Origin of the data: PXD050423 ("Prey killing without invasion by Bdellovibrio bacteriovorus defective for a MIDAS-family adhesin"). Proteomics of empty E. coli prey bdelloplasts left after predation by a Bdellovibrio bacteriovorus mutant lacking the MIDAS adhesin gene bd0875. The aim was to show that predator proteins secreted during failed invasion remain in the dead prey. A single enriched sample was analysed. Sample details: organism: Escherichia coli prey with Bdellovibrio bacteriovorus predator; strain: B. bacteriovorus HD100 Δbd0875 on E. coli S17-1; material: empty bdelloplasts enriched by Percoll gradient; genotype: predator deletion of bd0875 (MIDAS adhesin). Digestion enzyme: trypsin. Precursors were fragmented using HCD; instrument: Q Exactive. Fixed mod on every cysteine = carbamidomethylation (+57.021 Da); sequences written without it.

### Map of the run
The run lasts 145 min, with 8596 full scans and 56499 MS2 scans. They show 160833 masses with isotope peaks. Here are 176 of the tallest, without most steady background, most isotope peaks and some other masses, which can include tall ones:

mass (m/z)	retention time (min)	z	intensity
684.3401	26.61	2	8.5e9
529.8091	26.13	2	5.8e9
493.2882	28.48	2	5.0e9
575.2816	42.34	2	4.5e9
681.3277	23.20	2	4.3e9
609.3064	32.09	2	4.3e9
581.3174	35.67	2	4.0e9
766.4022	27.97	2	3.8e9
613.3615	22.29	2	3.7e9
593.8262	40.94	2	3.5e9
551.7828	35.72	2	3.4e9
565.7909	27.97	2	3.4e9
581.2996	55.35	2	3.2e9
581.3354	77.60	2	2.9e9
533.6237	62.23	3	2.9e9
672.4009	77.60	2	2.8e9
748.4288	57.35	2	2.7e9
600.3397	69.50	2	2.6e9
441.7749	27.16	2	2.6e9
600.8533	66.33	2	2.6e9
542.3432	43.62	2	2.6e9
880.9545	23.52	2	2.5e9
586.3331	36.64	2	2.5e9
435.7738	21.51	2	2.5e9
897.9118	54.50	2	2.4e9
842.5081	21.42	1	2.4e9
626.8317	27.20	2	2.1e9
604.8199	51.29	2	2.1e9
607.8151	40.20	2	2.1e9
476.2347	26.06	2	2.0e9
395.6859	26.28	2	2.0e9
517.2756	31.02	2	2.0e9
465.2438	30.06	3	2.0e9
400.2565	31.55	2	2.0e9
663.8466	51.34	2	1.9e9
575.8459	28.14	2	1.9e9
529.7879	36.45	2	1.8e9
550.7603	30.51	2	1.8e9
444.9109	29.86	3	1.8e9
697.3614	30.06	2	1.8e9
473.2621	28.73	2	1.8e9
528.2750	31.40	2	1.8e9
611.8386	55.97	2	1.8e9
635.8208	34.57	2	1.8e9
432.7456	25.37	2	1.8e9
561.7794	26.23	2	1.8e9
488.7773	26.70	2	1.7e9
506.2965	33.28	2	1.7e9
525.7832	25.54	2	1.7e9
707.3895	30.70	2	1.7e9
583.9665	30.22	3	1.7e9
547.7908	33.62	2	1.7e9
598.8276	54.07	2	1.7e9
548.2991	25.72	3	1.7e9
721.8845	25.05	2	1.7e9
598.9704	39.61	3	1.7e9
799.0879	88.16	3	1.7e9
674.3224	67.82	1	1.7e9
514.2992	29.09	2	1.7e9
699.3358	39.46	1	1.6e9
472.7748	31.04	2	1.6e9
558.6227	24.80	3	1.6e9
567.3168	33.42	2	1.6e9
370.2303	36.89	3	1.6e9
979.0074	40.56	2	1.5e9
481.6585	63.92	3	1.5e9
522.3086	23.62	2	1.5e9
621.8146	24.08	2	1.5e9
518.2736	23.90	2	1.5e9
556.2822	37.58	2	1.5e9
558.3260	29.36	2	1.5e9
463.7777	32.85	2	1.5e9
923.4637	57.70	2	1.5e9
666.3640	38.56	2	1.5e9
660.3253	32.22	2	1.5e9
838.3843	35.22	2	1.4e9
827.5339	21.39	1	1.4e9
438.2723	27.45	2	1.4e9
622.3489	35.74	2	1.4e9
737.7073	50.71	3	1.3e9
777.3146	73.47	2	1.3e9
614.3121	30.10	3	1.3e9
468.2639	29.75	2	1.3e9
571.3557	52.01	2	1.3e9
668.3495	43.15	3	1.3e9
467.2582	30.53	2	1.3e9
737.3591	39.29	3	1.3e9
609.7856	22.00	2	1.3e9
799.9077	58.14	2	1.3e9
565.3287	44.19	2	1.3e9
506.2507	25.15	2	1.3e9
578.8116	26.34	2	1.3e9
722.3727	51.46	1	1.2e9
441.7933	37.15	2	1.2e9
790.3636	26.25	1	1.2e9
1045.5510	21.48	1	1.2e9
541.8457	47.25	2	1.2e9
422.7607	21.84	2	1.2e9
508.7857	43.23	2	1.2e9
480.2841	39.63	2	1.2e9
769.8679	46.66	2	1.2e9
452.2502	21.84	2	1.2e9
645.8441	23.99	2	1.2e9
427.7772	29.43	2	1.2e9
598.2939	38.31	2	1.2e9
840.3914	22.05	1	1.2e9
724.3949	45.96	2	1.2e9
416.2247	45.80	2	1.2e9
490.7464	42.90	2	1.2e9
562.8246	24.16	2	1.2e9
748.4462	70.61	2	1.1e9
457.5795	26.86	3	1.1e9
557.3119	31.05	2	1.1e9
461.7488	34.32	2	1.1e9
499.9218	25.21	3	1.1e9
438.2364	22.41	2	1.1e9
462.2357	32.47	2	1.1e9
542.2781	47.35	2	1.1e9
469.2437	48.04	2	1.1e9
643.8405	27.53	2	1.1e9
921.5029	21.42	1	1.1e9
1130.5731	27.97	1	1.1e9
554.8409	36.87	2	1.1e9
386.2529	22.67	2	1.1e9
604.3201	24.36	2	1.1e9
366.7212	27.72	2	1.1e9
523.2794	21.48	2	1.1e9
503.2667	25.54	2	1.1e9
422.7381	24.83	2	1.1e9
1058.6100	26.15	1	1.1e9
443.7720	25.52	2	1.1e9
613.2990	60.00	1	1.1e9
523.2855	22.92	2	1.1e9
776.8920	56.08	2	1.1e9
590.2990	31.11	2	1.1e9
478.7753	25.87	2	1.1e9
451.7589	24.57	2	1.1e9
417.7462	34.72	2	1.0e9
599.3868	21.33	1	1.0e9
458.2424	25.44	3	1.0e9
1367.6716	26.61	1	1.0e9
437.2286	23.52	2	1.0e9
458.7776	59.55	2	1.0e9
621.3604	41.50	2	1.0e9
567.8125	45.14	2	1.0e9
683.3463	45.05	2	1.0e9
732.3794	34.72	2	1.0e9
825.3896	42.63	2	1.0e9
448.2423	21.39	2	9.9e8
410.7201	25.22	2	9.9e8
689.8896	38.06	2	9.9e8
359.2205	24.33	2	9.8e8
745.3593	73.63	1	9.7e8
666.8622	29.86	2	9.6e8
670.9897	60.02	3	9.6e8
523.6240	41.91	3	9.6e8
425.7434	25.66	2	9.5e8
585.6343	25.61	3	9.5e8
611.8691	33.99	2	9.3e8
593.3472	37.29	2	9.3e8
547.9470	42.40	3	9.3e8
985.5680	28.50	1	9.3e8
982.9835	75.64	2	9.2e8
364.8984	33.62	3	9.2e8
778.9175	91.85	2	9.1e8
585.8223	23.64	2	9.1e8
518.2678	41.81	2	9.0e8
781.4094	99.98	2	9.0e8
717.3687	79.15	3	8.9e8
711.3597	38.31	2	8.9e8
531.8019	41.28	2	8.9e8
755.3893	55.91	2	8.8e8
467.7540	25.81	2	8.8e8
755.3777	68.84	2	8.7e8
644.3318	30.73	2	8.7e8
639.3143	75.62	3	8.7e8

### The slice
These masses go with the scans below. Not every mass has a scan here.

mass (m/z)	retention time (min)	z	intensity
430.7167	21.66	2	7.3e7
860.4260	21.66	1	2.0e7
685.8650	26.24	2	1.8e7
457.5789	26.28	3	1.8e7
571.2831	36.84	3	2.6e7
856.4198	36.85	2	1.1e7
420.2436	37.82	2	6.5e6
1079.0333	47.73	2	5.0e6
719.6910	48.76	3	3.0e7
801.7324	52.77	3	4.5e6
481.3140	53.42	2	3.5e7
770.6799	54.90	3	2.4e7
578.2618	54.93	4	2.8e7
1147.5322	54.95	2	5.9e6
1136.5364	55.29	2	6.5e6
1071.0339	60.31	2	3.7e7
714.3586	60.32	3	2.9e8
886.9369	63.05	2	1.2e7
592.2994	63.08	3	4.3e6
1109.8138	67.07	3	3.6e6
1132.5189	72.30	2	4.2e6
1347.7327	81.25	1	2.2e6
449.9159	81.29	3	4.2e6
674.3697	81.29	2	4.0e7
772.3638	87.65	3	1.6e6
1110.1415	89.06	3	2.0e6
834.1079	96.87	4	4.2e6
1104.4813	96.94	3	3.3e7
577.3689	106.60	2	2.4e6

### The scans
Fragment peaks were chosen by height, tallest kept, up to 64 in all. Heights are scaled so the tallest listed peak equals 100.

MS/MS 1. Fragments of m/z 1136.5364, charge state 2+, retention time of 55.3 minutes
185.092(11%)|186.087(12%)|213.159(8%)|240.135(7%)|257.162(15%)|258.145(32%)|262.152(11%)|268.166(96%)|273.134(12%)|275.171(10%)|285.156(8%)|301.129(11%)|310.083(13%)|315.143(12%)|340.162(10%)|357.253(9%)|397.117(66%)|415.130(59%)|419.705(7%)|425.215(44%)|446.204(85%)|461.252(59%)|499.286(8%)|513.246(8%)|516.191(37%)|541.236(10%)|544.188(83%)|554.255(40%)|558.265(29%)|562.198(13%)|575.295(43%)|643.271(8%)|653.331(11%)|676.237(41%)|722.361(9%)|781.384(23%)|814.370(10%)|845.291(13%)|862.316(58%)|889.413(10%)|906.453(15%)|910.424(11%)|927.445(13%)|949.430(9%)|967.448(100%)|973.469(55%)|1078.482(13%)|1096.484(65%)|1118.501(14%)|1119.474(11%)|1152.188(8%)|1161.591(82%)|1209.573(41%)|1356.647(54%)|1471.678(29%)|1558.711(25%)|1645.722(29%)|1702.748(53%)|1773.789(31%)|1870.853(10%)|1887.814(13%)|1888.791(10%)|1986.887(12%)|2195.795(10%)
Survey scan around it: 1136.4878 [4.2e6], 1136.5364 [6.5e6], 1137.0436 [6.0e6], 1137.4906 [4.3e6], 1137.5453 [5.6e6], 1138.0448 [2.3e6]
Candidates: {"ATIVNAGSSDFLEGEQVEYSR": "99%"}
Assignments: 186.087 is int. NA | 213.159 is int. IV | 262.152 is y2 | 268.166 is b3-H2O | 285.156 is int. VNA | 425.215 is y3 | 499.286 is b5 | 554.255 is y4 | 653.331 is y5 | 781.384 is y6 | 814.370 is y14-H2O(2+) | 910.424 is y7 | 949.430 is y8-H2O | 967.448 is y8 | 1078.482 is y9-H2O | 1096.484 is y9 | 1209.573 is y10 | 1356.647 is y11 | 1471.678 is y12 | 1558.711 is y13 | 1645.722 is y14 | 1702.748 is y15 | 1773.789 is y16 | 1887.814 is y17 | 1986.887 is y18

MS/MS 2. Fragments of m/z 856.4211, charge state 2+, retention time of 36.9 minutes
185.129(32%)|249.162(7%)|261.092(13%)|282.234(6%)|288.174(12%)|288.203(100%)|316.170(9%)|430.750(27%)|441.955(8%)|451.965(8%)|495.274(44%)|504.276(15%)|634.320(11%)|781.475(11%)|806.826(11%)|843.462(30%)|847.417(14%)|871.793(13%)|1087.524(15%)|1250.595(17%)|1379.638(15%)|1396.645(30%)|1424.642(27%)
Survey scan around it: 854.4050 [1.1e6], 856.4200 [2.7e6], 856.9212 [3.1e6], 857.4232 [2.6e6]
Candidates: {"ALMEYDESLRSELR": "99%"}
Assignments: 185.129 is b2 | 261.092 is int. ME | 288.174 is a3 | 288.203 is y2 | 316.170 is b3 | 430.750 is y7(2+) | 495.274 is y8(2+) | 504.276 is y4 | 634.320 is y10(2+) | 843.462 is y7-NH3 | 847.417 is precursor-H2O(2+) | 1087.524 is y9-NH3 | 1250.595 is y10-NH3 | 1379.638 is y11-NH3 | 1396.645 is a12 | 1424.642 is b12

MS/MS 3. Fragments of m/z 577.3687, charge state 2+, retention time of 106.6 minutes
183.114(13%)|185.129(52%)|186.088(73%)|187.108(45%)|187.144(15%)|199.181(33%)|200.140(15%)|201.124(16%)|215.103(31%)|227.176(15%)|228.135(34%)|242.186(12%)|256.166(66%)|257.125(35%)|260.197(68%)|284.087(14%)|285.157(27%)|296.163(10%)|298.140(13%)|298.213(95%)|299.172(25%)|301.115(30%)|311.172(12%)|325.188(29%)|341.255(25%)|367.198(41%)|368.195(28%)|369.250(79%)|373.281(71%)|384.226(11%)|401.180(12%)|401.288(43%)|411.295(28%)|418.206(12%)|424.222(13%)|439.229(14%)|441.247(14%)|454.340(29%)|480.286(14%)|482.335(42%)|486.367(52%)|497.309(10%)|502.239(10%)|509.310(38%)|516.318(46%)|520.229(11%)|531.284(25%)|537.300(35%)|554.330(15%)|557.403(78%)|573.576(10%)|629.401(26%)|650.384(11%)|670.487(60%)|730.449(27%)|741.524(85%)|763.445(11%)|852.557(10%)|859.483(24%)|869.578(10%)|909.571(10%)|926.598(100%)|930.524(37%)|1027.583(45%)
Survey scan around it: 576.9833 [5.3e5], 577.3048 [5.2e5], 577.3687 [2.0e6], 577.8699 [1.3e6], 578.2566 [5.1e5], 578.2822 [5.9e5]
Candidates: {"GGIGQALALLLK": "99%"}
Assignments: 200.140 is a3 | 228.135 is b3 | 242.186 is y2-H2O | 256.166 is int. ALA | 257.125 is int. GQA | 260.197 is y2 | 285.157 is b4 | 298.213 is int. LAL | 299.172 is int. IGQ | 369.250 is int. ALAL | 373.281 is y3 | 384.226 is int. QALA | 411.295 is int. LALL | 486.367 is y4 | 557.403 is y5 | 670.487 is y6 | 741.524 is y7 | 763.445 is b9-H2O | 852.557 is y8-NH3 | 869.578 is y8 | 909.571 is y9-NH3 | 926.598 is y9

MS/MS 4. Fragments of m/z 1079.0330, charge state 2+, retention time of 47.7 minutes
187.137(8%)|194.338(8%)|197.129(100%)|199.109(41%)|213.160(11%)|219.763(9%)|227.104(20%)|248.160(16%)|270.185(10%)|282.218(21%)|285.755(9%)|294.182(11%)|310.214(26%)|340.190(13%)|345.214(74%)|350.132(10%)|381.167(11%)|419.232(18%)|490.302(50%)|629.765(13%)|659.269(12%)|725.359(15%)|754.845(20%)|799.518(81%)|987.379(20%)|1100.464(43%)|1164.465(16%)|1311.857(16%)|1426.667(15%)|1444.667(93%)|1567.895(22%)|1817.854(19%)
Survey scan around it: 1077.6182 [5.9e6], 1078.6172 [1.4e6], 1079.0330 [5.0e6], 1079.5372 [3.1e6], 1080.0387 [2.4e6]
Candidates: {"EPIPVIPTCHYM(+15.99)MGGIPTK": "60%", "EPIPVIPTCHYMM(+15.99)GGIPTK": "30%"}
The fragments leave the site open.
Assignments, taking the likeliest candidate: 199.109 is a2 | 227.104 is b2 | 248.160 is y2 | 310.214 is int. IPV | 340.190 is b3 | 345.214 is y3 | 419.232 is b4-H2O | 754.845 is y13(2+) | 1817.854 is y16

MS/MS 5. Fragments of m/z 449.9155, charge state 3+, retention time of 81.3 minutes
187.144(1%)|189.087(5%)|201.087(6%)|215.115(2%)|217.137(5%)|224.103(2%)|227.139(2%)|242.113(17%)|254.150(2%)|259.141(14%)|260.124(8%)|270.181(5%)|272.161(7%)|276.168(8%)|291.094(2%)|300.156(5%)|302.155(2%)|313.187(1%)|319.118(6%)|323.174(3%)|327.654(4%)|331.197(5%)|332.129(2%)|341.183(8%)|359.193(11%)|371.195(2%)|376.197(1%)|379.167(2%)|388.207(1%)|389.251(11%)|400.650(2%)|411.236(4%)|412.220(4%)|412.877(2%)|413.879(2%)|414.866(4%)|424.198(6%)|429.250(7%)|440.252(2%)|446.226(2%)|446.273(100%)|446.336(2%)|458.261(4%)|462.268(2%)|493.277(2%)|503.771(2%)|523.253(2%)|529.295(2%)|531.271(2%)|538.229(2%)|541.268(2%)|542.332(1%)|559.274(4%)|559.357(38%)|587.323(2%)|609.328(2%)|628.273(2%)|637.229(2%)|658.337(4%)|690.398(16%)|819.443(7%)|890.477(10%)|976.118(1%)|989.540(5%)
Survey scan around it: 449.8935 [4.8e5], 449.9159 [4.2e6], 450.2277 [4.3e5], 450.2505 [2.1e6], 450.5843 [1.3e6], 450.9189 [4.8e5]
Candidates: {"STAVVAEMLGLTR": "99%"}
Assignments: 189.087 is b2 | 201.087 is int. AE | 242.113 is b3-H2O | 254.150 is int. TAV-H2O | 259.141 is y2-NH3 | 260.124 is b3 | 270.181 is int. AVV | 272.161 is int. TAV | 276.168 is y2 | 300.156 is int. VAE | 302.155 is int. MLG | 331.197 is a4 | 332.129 is int. AEM | 341.183 is b4-H2O | 359.193 is b4 | 389.251 is y3 | 429.250 is y4-NH3 | 440.252 is b5-H2O | 446.273 is y4 | 458.261 is b5 | 529.295 is b6 | 542.332 is y5-NH3 | 559.357 is y5 | 658.337 is b7 | 690.398 is y6 | 819.443 is y7 | 890.477 is y8 | 989.540 is y9

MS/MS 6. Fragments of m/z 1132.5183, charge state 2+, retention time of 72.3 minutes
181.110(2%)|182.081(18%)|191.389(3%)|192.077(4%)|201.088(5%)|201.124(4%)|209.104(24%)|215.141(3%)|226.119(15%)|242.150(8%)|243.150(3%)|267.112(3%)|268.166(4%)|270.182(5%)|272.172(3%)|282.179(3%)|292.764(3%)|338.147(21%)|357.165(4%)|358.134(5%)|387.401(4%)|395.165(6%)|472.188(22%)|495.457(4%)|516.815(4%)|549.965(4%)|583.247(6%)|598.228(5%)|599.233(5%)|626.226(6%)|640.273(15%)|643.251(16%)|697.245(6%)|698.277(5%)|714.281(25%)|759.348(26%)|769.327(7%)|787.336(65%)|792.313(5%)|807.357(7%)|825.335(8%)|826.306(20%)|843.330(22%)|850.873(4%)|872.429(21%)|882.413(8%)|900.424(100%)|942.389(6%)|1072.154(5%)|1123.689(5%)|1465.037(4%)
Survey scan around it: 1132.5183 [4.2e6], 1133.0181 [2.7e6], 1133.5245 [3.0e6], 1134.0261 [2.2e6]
Candidates: {"AHEGSTGFIPAGMDGNAEVIGAY": "90%"}
Assignments: 181.110 is a2 | 182.081 is y1 | 201.088 is int. AE | 209.104 is b2 | 226.119 is int. PAG | 242.150 is int. IGA | 270.182 is int. VIG | 338.147 is b3 | 358.134 is int. DGNA | 395.165 is b4 | 472.188 is int. PAGMD | 583.247 is b6 | 640.273 is b7 | 759.348 is a8 | 769.327 is b8-H2O | 787.336 is b8 | 807.357 is b17(2+) | 872.429 is a9 | 882.413 is b9-H2O | 900.424 is b9

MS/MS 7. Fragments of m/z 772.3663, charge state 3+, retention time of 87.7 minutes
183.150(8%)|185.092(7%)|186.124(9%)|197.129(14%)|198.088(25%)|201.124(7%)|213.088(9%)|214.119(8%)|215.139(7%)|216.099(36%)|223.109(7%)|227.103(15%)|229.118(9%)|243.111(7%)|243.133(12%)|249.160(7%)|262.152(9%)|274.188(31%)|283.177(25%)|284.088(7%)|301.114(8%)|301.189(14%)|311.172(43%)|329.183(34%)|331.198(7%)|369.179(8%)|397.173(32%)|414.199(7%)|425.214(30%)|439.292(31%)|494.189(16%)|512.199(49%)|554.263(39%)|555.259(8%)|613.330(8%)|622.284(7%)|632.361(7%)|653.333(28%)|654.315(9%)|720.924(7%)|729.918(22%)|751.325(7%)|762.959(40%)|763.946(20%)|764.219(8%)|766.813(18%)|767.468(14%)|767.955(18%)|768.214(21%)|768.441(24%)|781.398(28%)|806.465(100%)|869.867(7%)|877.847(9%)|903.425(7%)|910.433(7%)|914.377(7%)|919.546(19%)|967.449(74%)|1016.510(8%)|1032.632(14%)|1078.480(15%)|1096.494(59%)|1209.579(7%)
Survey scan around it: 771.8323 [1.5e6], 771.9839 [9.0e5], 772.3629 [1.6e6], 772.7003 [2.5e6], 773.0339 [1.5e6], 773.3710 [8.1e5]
Relative to scan 1, the neutral mass is about 43.02 Da heavier. Recurring here: scan 1's y3, y4, y5, y6, y7, y8, y9 and y10.
Candidates: {"(+43.01)-ATIVNAGSSDFLEGEQVEYSR": "85%"}
Assignments: 198.088 is b2-H2O | 216.099 is b2 | 243.111 is int. NAG | 262.152 is y2 | 301.189 is a3 | 311.172 is b3-H2O | 329.183 is b3 | 414.199 is int. GEQV | 425.214 is y3 | 554.263 is y4 | 613.330 is b6 | 653.333 is y5 | 781.398 is y6 | 910.433 is y7 | 967.449 is y8 | 1078.480 is y9-H2O | 1096.494 is y9 | 1209.579 is y10

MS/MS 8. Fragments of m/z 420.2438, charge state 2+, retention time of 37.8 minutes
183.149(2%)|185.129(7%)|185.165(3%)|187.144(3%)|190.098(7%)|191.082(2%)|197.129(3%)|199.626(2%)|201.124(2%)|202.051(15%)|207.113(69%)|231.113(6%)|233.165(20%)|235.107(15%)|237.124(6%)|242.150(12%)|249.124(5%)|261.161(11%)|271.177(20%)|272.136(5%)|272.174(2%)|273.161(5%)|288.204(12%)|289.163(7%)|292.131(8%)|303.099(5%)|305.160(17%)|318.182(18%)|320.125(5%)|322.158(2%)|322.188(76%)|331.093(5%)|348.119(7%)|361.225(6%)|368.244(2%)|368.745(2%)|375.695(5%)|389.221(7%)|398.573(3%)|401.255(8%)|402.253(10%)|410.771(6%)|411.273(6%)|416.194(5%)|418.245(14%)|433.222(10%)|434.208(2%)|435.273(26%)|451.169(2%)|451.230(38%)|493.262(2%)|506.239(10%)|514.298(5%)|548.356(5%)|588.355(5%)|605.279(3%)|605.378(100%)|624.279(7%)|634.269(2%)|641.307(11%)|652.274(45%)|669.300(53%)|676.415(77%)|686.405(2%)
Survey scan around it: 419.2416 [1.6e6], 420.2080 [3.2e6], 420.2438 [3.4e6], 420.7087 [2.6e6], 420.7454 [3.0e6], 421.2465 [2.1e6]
Candidates: {"YAGLFIR": "99%"}
Assignments: 207.113 is a2 | 233.165 is int. LF-CO | 235.107 is b2 | 242.150 is int. AGL | 261.161 is int. LF | 271.177 is y2-NH3 | 288.204 is y2 | 292.131 is b3 | 318.182 is int. GLF | 389.221 is int. AGLF | 418.245 is y3-NH3 | 435.273 is y3 | 548.356 is y4 | 588.355 is y5-NH3 | 605.378 is y5 | 676.415 is y6

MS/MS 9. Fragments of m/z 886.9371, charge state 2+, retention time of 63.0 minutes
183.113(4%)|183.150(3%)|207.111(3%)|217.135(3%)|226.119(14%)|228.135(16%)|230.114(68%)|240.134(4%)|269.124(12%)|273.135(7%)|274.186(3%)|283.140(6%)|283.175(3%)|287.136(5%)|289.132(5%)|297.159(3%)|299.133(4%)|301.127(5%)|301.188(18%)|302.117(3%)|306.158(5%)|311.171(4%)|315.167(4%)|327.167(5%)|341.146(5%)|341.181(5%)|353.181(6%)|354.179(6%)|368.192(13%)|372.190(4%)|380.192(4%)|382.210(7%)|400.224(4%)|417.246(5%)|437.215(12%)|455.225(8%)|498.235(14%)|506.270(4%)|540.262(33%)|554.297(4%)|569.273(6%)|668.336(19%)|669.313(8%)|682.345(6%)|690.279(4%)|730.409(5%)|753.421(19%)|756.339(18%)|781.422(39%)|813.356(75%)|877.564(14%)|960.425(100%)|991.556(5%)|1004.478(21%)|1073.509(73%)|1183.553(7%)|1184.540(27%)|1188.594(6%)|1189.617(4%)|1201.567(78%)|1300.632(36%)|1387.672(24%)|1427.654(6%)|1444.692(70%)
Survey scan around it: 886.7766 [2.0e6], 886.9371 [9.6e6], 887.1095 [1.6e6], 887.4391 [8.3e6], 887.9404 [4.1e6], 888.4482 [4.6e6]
Candidates: {"TAGVGSVQLFGSEYAMR": "99%"}
Assignments: 228.135 is int. VQ | 230.114 is b3 | 289.132 is y2-NH3 | 297.159 is int. SVQ-H2O | 306.158 is y2 | 311.171 is b4-H2O | 315.167 is int. SVQ | 368.192 is b5-H2O | 372.190 is int. GSVQ | 455.225 is b6-H2O | 540.262 is y4 | 554.297 is b7-H2O | 682.345 is b8-H2O | 756.339 is y6 | 813.356 is y7 | 960.425 is y8 | 1073.509 is y9 | 1183.553 is y10-H2O | 1184.540 is y10-NH3 | 1201.567 is y10 | 1300.632 is y11 | 1387.672 is y12 | 1427.654 is y13-NH3 | 1444.692 is y13

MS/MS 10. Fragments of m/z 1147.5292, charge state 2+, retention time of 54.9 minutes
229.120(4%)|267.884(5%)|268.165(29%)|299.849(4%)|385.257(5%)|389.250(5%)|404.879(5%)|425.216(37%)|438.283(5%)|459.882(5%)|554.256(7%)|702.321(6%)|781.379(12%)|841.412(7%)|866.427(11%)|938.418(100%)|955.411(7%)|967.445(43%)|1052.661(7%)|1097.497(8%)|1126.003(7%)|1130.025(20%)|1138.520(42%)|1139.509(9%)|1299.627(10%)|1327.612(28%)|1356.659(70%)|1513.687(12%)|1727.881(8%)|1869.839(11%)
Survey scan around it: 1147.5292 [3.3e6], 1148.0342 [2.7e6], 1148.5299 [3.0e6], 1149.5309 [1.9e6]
Candidates: {"ATIVNAGSSDFLEGEQVEYSR, carrying a sodium ion in place of a proton (+21.982 Da) at an undetermined site": "40%"}
Assignments: 229.120 is int. VE | 268.165 is b3-H2O | 425.216 is y3 | 554.256 is y4 | 781.379 is y6 | 938.418 is b10 | 955.411 is y17(2+) | 967.445 is y8 | 1138.520 is precursor-H2O(2+) | 1327.612 is b13 | 1356.659 is y11 | 1513.687 is b15 | 1869.839 is b18

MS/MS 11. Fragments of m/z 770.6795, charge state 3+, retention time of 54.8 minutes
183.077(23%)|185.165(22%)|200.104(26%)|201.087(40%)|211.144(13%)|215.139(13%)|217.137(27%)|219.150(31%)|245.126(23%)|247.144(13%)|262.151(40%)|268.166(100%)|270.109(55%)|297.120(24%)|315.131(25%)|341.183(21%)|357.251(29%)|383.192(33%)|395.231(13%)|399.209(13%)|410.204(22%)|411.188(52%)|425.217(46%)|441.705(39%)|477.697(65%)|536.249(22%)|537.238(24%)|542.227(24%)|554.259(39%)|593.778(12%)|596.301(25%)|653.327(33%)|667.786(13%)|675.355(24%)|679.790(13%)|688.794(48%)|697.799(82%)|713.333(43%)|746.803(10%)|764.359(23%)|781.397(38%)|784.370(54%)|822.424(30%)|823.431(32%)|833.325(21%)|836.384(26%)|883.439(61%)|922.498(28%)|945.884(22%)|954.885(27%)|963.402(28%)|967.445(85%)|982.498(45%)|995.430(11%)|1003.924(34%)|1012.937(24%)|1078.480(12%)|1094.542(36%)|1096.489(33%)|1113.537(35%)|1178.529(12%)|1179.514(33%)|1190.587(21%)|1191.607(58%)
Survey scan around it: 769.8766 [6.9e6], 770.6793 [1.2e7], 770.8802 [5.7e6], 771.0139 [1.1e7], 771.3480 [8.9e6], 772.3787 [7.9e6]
Candidates: {"ATIVNAGSSDFLEGEQVEYSR, carrying a calcium ion in place of two protons (+37.947 Da) at an undetermined site": "40%"}
Assignments: 245.126 is y2-NH3 | 262.151 is y2 | 268.166 is b3-H2O | 297.120 is int. GEQ-H2O | 315.131 is int. GEQ | 425.217 is y3 | 536.249 is y4-H2O | 537.238 is y4-NH3 | 554.259 is y4 | 653.327 is y5 | 746.803 is y12-NH3(2+) | 764.359 is y6-NH3 | 781.397 is y6 | 954.885 is y17-NH3(2+) | 963.402 is y17(2+) | 967.445 is y8 | 1003.924 is y18-H2O(2+) | 1012.937 is y18(2+) | 1078.480 is y9-H2O | 1096.489 is y9

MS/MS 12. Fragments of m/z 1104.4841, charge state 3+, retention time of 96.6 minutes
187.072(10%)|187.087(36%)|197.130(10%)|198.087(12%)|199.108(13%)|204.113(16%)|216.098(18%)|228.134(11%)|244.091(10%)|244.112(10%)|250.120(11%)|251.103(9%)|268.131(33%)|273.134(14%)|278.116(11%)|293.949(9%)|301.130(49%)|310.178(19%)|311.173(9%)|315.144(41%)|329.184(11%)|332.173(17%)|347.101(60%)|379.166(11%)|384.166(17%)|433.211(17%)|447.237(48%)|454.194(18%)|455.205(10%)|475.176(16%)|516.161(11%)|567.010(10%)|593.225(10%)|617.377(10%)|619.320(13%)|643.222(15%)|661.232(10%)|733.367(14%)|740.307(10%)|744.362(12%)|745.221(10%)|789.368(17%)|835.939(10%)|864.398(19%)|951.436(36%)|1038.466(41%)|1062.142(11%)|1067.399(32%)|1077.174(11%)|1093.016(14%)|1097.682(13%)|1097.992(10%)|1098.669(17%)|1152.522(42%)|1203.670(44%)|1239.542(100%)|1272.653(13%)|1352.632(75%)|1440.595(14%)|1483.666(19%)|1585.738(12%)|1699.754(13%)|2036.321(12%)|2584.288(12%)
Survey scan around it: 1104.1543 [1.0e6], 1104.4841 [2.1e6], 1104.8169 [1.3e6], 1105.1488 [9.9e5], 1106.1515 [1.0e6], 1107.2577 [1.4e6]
Candidates: {"AGWCADYNEPTSFLNTMLSNSSMNTAHYK with an M+1 precursor": "90%"}
Assignments: 187.072 is int. AD | 198.087 is int. NT-H2O | 199.108 is int. PT | 216.098 is int. NT | 228.134 is int. LN | 244.091 is int. NE | 250.120 is int. YN-CO | 273.134 is int. HY-CO | 278.116 is int. YN | 301.130 is int. HY | 310.178 is y2 | 311.173 is int. LNT-H2O | 315.144 is b3 | 329.184 is int. LNT | 347.101 is int. CAD | 433.211 is int. PTSF | 447.237 is y3 | 475.176 is b4 | 619.320 is y5 | 643.222 is b6-H2O | 661.232 is b6 | 733.367 is y6 | 864.398 is y7 | 951.436 is y8 | 1038.466 is y9 | 1067.399 is b9 | 1152.522 is y10 | 1239.542 is y11 | 1352.632 is y12 | 1483.666 is y13

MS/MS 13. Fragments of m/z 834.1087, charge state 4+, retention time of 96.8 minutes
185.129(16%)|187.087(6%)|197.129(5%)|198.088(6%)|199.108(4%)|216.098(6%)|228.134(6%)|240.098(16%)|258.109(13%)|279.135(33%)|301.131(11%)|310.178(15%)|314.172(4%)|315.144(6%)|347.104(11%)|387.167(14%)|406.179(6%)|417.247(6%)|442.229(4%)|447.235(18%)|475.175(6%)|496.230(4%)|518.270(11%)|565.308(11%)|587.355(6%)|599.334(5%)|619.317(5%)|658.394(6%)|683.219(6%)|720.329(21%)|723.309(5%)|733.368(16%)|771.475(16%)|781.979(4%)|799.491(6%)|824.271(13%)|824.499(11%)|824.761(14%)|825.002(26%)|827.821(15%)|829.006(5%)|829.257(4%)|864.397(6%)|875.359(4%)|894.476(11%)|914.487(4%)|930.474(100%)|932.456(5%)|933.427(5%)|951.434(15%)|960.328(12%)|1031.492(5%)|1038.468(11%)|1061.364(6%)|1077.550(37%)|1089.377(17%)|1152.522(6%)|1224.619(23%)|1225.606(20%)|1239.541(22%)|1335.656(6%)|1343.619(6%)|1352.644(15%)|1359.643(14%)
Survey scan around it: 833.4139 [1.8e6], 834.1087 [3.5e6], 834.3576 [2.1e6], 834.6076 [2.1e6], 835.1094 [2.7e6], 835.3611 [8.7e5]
Candidates: {"AGWCADYNEPTSFLNTMLSDSSMNTAHYK + a sodium ion in place of a proton (+21.982 Da) (site open)": "40%"}
Assignments: 310.178 is y2 | 315.144 is b3 | 447.235 is y3 | 475.175 is b4 | 518.270 is y4 | 619.317 is y5 | 683.219 is b6 | 733.368 is y6 | 864.397 is y7 | 933.427 is y8-H2O | 951.434 is y8 | 960.328 is b8 | 1038.468 is y9 | 1089.377 is b9

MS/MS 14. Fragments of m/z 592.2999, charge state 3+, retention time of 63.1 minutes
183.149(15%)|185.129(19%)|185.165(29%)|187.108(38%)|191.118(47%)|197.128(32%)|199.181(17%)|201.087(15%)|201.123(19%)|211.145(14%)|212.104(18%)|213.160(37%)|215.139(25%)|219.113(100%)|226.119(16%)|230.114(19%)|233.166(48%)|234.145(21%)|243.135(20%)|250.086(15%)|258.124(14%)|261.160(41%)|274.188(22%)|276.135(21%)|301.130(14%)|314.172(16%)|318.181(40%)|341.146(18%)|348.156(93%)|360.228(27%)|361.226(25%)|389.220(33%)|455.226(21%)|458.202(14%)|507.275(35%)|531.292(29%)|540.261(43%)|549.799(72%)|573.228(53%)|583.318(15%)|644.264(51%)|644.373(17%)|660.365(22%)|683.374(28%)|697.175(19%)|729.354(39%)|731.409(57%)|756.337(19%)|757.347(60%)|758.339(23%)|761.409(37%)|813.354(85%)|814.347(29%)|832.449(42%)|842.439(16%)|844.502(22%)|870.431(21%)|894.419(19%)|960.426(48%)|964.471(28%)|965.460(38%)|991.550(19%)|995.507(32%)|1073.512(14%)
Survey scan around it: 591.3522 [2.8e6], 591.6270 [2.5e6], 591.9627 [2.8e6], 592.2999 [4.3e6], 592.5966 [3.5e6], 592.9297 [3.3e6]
Candidates: {"TAGVGSVQLFGSEYAMR with an M+2 precursor": "90%"}
Assignments: 212.104 is b3-H2O | 230.114 is b3 | 455.226 is b6-H2O | 540.261 is y4 | 756.337 is y6 | 757.347 is y6 iso1 | 813.354 is y7 | 960.426 is y8 | 1073.512 is y9

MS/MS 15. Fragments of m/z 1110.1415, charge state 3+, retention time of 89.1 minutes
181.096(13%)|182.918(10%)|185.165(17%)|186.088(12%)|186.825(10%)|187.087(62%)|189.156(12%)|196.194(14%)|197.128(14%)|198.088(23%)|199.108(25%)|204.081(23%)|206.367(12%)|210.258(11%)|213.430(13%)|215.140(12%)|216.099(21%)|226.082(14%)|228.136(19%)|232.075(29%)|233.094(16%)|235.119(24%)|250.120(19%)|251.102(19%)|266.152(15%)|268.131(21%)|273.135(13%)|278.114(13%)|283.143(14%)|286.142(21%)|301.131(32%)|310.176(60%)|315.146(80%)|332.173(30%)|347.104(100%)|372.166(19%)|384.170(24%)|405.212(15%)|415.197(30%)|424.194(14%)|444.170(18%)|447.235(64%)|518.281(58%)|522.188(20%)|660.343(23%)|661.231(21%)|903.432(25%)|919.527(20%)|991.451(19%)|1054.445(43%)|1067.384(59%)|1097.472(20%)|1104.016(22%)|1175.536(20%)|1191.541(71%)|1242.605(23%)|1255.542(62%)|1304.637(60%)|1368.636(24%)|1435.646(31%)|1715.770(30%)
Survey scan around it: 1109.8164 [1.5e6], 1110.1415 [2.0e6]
Candidates: {"AGWCADYNEPTSFLNTMLSDSSM(+15.99)NTAHYK with an M+1 precursor": "75%", "AGWCADYNEPTSFLNTM(+15.99)LSDSSMNTAHYK with an M+1 precursor": "10%"}
The fragments leave the site open.
Assignments, taking the likeliest candidate: 268.131 is int. PTS-H2O | 286.142 is int. PTS | 310.176 is y2 | 315.146 is b3 | 347.104 is int. CAD | 372.166 is int. AHY | 424.194 is int. NTAH | 447.235 is y3 | 518.281 is y4 | 661.231 is b6 | 903.432 is y8-CH4SO | 1054.445 is y9 | 1067.384 is b9 | 1715.770 is y15

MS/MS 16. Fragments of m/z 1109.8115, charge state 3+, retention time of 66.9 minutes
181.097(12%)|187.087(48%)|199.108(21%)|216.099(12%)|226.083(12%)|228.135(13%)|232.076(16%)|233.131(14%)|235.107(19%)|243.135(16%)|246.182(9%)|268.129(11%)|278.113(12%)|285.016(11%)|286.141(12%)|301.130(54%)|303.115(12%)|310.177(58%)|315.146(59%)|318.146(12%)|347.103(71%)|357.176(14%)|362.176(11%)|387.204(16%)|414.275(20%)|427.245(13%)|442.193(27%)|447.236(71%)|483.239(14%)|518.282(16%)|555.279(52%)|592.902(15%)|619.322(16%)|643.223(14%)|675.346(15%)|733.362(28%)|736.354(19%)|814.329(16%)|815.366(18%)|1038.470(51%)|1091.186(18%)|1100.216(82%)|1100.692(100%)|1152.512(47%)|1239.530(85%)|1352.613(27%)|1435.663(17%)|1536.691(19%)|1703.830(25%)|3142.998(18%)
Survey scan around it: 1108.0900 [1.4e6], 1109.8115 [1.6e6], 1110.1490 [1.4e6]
Candidates: {"AGWCADYNEPTSFLNTM(+15.99)LSNSSMNTAHYK with an M+1 precursor": "90%"}
Assignments: 268.129 is int. PTS-H2O | 286.141 is int. PTS | 310.177 is y2 | 315.146 is b3 | 347.103 is int. CAD | 362.176 is int. TM(+15.99)L | 442.193 is int. NEPT | 447.236 is y3 | 619.322 is y5 | 643.223 is b6-H2O | 733.362 is y6 | 1038.470 is y9 | 1152.512 is y10 | 1435.663 is y13-CH4SO

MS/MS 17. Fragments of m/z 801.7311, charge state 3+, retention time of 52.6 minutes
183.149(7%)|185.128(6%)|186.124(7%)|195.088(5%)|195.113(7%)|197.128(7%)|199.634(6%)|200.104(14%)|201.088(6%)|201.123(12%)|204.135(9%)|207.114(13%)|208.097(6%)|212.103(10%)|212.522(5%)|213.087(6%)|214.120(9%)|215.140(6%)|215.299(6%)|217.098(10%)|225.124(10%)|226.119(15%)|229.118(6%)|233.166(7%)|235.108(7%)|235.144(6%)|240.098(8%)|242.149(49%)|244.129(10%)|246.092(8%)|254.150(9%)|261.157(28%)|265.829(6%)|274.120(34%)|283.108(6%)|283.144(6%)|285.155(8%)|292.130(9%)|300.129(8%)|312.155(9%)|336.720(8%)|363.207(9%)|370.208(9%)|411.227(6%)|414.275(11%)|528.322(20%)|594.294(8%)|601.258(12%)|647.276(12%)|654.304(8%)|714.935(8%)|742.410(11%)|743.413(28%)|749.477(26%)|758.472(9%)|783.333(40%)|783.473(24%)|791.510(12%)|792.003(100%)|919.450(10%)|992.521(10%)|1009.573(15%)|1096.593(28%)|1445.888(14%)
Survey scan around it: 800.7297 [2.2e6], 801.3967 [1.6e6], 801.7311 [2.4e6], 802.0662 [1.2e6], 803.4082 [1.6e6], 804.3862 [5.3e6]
Candidates: {"FSGVSTGACFGHVSPEALAGGPIGK": "90%"}
Assignments: 186.124 is y2-H2O | 204.135 is y2 | 207.114 is a2 | 212.103 is int. GGP | 217.098 is b2-H2O | 226.119 is int. SGV-H2O | 235.108 is b2 | 242.149 is int. LAG | 244.129 is int. SGV | 274.120 is b3-H2O | 283.144 is int. AGGP | 292.130 is b3 | 411.227 is int. PEAL | 414.275 is y4 | 528.322 is y6 | 654.304 is b13(2+) | 783.473 is y9 | 992.521 is y11-NH3 | 1009.573 is y11 | 1096.593 is y12

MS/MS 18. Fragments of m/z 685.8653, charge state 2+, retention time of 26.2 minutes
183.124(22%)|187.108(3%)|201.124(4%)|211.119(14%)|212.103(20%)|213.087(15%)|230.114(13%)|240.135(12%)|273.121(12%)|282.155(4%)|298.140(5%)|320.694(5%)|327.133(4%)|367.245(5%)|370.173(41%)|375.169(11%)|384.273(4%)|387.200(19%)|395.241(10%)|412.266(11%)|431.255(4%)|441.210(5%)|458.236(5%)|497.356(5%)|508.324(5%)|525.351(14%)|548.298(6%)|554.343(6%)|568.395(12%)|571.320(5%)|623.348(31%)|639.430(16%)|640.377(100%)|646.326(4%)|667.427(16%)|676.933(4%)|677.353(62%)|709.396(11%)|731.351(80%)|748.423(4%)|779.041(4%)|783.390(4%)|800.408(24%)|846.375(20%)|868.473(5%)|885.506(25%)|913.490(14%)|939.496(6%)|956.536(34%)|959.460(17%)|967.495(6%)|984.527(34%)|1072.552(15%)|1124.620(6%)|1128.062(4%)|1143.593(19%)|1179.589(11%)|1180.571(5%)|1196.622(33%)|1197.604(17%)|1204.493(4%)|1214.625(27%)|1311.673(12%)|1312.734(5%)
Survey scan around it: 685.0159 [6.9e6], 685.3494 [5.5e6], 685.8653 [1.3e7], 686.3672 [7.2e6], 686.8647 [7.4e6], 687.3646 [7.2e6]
Candidates: {"RAALIDCLAPDR": "99%"}
Assignments: 211.119 is b2-NH3 | 213.087 is int. PD | 273.121 is y2-NH3 | 282.155 is b3-NH3 | 320.694 is b6(2+) | 370.173 is y3-NH3 | 384.273 is a4 | 387.200 is y3 | 395.241 is b4-NH3 | 412.266 is b4 | 441.210 is y4-NH3 | 458.236 is y4 | 497.356 is a5 | 508.324 is b5-NH3 | 525.351 is b5 | 571.320 is y5 | 623.348 is b6-NH3 | 640.377 is b6 | 677.353 is precursor-NH3(2+) | 731.351 is y6 | 783.390 is b7-NH3 | 800.408 is b7 | 846.375 is y7 | 913.490 is b8 | 956.536 is a9 | 959.460 is y8 | 967.495 is b9-NH3 | 984.527 is b9 | 1072.552 is y9 | 1143.593 is y10 | 1179.589 is b11-NH3 | 1196.622 is b11 | 1197.604 is y11-NH3 | 1214.625 is y11

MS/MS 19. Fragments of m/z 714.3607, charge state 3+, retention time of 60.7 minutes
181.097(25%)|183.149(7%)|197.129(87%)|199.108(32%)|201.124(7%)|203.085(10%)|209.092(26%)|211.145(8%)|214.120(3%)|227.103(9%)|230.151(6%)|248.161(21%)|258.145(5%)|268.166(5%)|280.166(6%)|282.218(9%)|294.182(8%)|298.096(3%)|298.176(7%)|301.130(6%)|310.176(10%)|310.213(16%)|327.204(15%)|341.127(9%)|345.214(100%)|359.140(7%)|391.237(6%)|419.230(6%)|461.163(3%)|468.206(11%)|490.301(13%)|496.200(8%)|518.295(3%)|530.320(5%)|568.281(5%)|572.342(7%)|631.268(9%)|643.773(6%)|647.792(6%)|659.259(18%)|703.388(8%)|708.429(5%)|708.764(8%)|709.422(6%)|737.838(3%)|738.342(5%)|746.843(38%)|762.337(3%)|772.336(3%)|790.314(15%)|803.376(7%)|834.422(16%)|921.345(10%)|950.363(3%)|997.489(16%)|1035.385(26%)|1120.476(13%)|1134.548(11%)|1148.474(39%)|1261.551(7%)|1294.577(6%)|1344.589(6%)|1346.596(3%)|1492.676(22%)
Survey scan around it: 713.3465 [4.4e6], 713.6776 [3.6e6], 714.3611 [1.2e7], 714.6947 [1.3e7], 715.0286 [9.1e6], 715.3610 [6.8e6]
Candidates: {"EPIPVIPTCHYMMGGIPTK": "99%"}
Assignments: 183.149 is int. PI-CO | 197.129 is int. PV | 199.108 is a2 | 209.092 is b2-H2O | 211.145 is int. PI | 227.103 is b2 | 230.151 is y2-H2O | 248.161 is y2 | 268.166 is int. GIP | 298.096 is int. CH | 301.130 is int. HY | 310.213 is int. IPV | 327.204 is y3-H2O | 341.127 is int. PTC-H2O | 345.214 is y3 | 359.140 is int. PTC | 419.230 is b4-H2O | 461.163 is int. CHY | 496.200 is int. PTCH | 518.295 is b5-H2O | 572.342 is y6 | 647.792 is y11(2+) | 659.259 is int. PTCHY | 703.388 is y7 | 737.838 is y13-H2O(2+) | 738.342 is y13-H2O(2+) iso1 | 746.843 is y13(2+) | 834.422 is y8 | 997.489 is y9 | 1134.548 is y10 | 1294.577 is y11 | 1492.676 is y13

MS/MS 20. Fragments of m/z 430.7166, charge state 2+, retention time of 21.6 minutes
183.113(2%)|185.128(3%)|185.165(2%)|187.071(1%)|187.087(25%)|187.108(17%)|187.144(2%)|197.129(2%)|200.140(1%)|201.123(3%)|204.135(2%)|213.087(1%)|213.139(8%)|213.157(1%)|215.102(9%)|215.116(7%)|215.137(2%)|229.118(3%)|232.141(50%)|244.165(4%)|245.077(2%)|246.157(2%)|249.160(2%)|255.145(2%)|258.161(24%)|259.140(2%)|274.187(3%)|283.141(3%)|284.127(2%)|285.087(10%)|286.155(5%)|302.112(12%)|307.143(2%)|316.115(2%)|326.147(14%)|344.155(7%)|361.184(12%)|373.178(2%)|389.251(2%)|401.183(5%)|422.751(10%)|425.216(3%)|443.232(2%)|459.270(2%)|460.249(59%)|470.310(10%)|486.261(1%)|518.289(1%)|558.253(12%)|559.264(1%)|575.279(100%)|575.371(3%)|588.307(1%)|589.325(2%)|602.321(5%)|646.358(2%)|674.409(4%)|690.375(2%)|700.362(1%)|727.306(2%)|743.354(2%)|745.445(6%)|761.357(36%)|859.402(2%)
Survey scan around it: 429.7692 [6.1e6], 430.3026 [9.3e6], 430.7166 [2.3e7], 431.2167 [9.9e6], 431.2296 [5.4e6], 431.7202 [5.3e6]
Candidates: {"VWDVEGR": "99%"}
Assignments: 187.071 is int. EG | 187.108 is int. DV-CO | 201.123 is int. VE-CO | 215.102 is int. DV | 215.116 is y2-NH3 | 229.118 is int. VE | 232.141 is y2 | 258.161 is a2 | 286.155 is b2 | 302.112 is int. WD | 344.155 is y3-NH3 | 361.184 is y3 | 401.183 is b3 | 460.249 is y4 | 558.253 is y5-NH3 | 575.279 is y5 | 743.354 is y6-H2O | 761.357 is y6

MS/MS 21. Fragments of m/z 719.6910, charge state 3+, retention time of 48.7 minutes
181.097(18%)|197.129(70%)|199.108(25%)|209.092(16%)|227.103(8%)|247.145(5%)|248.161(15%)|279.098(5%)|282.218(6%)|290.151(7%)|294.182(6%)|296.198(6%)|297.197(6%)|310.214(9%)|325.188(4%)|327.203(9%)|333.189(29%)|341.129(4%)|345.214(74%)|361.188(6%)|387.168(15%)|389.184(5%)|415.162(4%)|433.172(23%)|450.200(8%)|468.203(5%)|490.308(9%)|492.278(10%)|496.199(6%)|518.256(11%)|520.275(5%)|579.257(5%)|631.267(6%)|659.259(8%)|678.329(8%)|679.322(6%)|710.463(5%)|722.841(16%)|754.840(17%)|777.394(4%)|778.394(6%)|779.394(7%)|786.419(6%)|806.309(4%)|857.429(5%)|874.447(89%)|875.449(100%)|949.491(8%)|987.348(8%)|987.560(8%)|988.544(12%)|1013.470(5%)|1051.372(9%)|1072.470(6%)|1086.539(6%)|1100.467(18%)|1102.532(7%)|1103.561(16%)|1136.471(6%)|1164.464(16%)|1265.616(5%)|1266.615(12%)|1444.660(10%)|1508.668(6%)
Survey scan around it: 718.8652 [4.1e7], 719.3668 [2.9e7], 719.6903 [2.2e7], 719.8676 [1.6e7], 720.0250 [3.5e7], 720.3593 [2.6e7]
Candidates: {"EPIPVIPTCHYMM(+15.99)GGIPTK": "45%", "EPIPVIPTCHYM(+15.99)MGGIPTK": "45%"}
The fragments leave the site open.
Assignments, taking the likeliest candidate: 199.108 is a2 | 209.092 is b2-H2O | 227.103 is b2 | 248.161 is y2 | 327.203 is y3-H2O | 345.214 is y3 | 722.841 is y13-CH4SO(2+) | 754.840 is y13(2+) | 786.419 is y8-CH4SO | 1013.470 is y9 | 1086.539 is y10-CH4SO | 1508.668 is y13

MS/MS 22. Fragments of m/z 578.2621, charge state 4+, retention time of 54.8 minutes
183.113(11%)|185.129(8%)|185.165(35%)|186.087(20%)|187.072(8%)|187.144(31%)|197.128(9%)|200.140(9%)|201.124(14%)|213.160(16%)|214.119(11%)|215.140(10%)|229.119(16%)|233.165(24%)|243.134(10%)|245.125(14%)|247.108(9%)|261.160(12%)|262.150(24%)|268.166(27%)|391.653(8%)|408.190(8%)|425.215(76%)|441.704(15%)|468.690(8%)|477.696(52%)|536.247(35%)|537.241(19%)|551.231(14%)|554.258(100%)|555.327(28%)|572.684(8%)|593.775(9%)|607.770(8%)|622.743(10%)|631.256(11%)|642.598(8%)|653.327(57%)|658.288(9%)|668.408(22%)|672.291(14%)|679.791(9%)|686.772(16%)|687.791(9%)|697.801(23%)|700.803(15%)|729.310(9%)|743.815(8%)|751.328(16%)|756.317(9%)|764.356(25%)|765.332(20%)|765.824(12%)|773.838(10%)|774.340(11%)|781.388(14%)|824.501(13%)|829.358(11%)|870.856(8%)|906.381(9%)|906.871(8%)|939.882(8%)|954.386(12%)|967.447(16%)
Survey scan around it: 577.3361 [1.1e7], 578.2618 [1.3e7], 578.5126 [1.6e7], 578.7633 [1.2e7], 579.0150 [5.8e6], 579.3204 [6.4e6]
Candidates: {"ATIVNAGSSDFLEGEQVEYSR + a calcium ion in place of two protons (+37.947 Da) (site open)": "40%"}
Assignments: 245.125 is y2-NH3 | 262.150 is y2 | 268.166 is b3-H2O | 408.190 is y3-NH3 | 425.215 is y3 | 536.247 is y4-H2O | 554.258 is y4 | 653.327 is y5 | 764.356 is y6-NH3 | 781.388 is y6 | 870.856 is y15(2+) | 906.381 is y16(2+) | 954.386 is b10 | 967.447 is y8

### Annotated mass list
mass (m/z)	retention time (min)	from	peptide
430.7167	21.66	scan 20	VWDVEGR
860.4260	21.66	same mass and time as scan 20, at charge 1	VWDVEGR
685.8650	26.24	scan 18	RAALIDCLAPDR
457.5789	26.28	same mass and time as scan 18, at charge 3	RAALIDCLAPDR
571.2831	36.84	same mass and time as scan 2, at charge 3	ALMEYDESLRSELR
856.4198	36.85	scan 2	ALMEYDESLRSELR
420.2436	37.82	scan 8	YAGLFIR
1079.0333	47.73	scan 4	EPIPVIPTCHYM(+15.99)MGGIPTK (site uncertain)
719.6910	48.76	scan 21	EPIPVIPTCHYMM(+15.99)GGIPTK (site uncertain)
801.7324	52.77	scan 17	FSGVSTGACFGHVSPEALAGGPIGK
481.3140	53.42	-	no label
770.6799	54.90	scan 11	ATIVNAGSSDFLEGEQVEYSR with a calcium ion in place of two protons (+37.947 Da) (unlocalised) (only a guess)
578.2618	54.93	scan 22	ATIVNAGSSDFLEGEQVEYSR and a calcium ion in place of two protons (+37.947 Da), position not fixed by the fragments (only a guess)
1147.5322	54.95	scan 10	ATIVNAGSSDFLEGEQVEYSR and a sodium ion in place of a proton (+21.982 Da), position not fixed by the fragments (only a guess)
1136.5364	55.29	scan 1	ATIVNAGSSDFLEGEQVEYSR
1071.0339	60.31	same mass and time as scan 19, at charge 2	EPIPVIPTCHYMMGGIPTK
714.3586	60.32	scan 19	EPIPVIPTCHYMMGGIPTK
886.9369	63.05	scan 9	TAGVGSVQLFGSEYAMR
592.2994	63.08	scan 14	TAGVGSVQLFGSEYAMR with an M+2 precursor
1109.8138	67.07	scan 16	AGWCADYNEPTSFLNTM(+15.99)LSNSSMNTAHYK with an M+1 precursor
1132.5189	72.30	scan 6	AHEGSTGFIPAGMDGNAEVIGAY
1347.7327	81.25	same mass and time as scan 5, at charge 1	STAVVAEMLGLTR
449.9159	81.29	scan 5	STAVVAEMLGLTR
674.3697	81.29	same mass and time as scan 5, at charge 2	STAVVAEMLGLTR
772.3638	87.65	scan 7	(+43.01)-ATIVNAGSSDFLEGEQVEYSR
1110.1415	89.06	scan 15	AGWCADYNEPTSFLNTMLSDSSM(+15.99)NTAHYK with an M+1 precursor (site uncertain)
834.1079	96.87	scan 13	AGWCADYNEPTSFLNTMLSDSSMNTAHYK plus a sodium ion in place of a proton (+21.982 Da), site not determined (only a guess)
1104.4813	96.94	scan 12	AGWCADYNEPTSFLNTMLSNSSMNTAHYK with an M+1 precursor
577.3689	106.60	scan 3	GGIGQALALLLK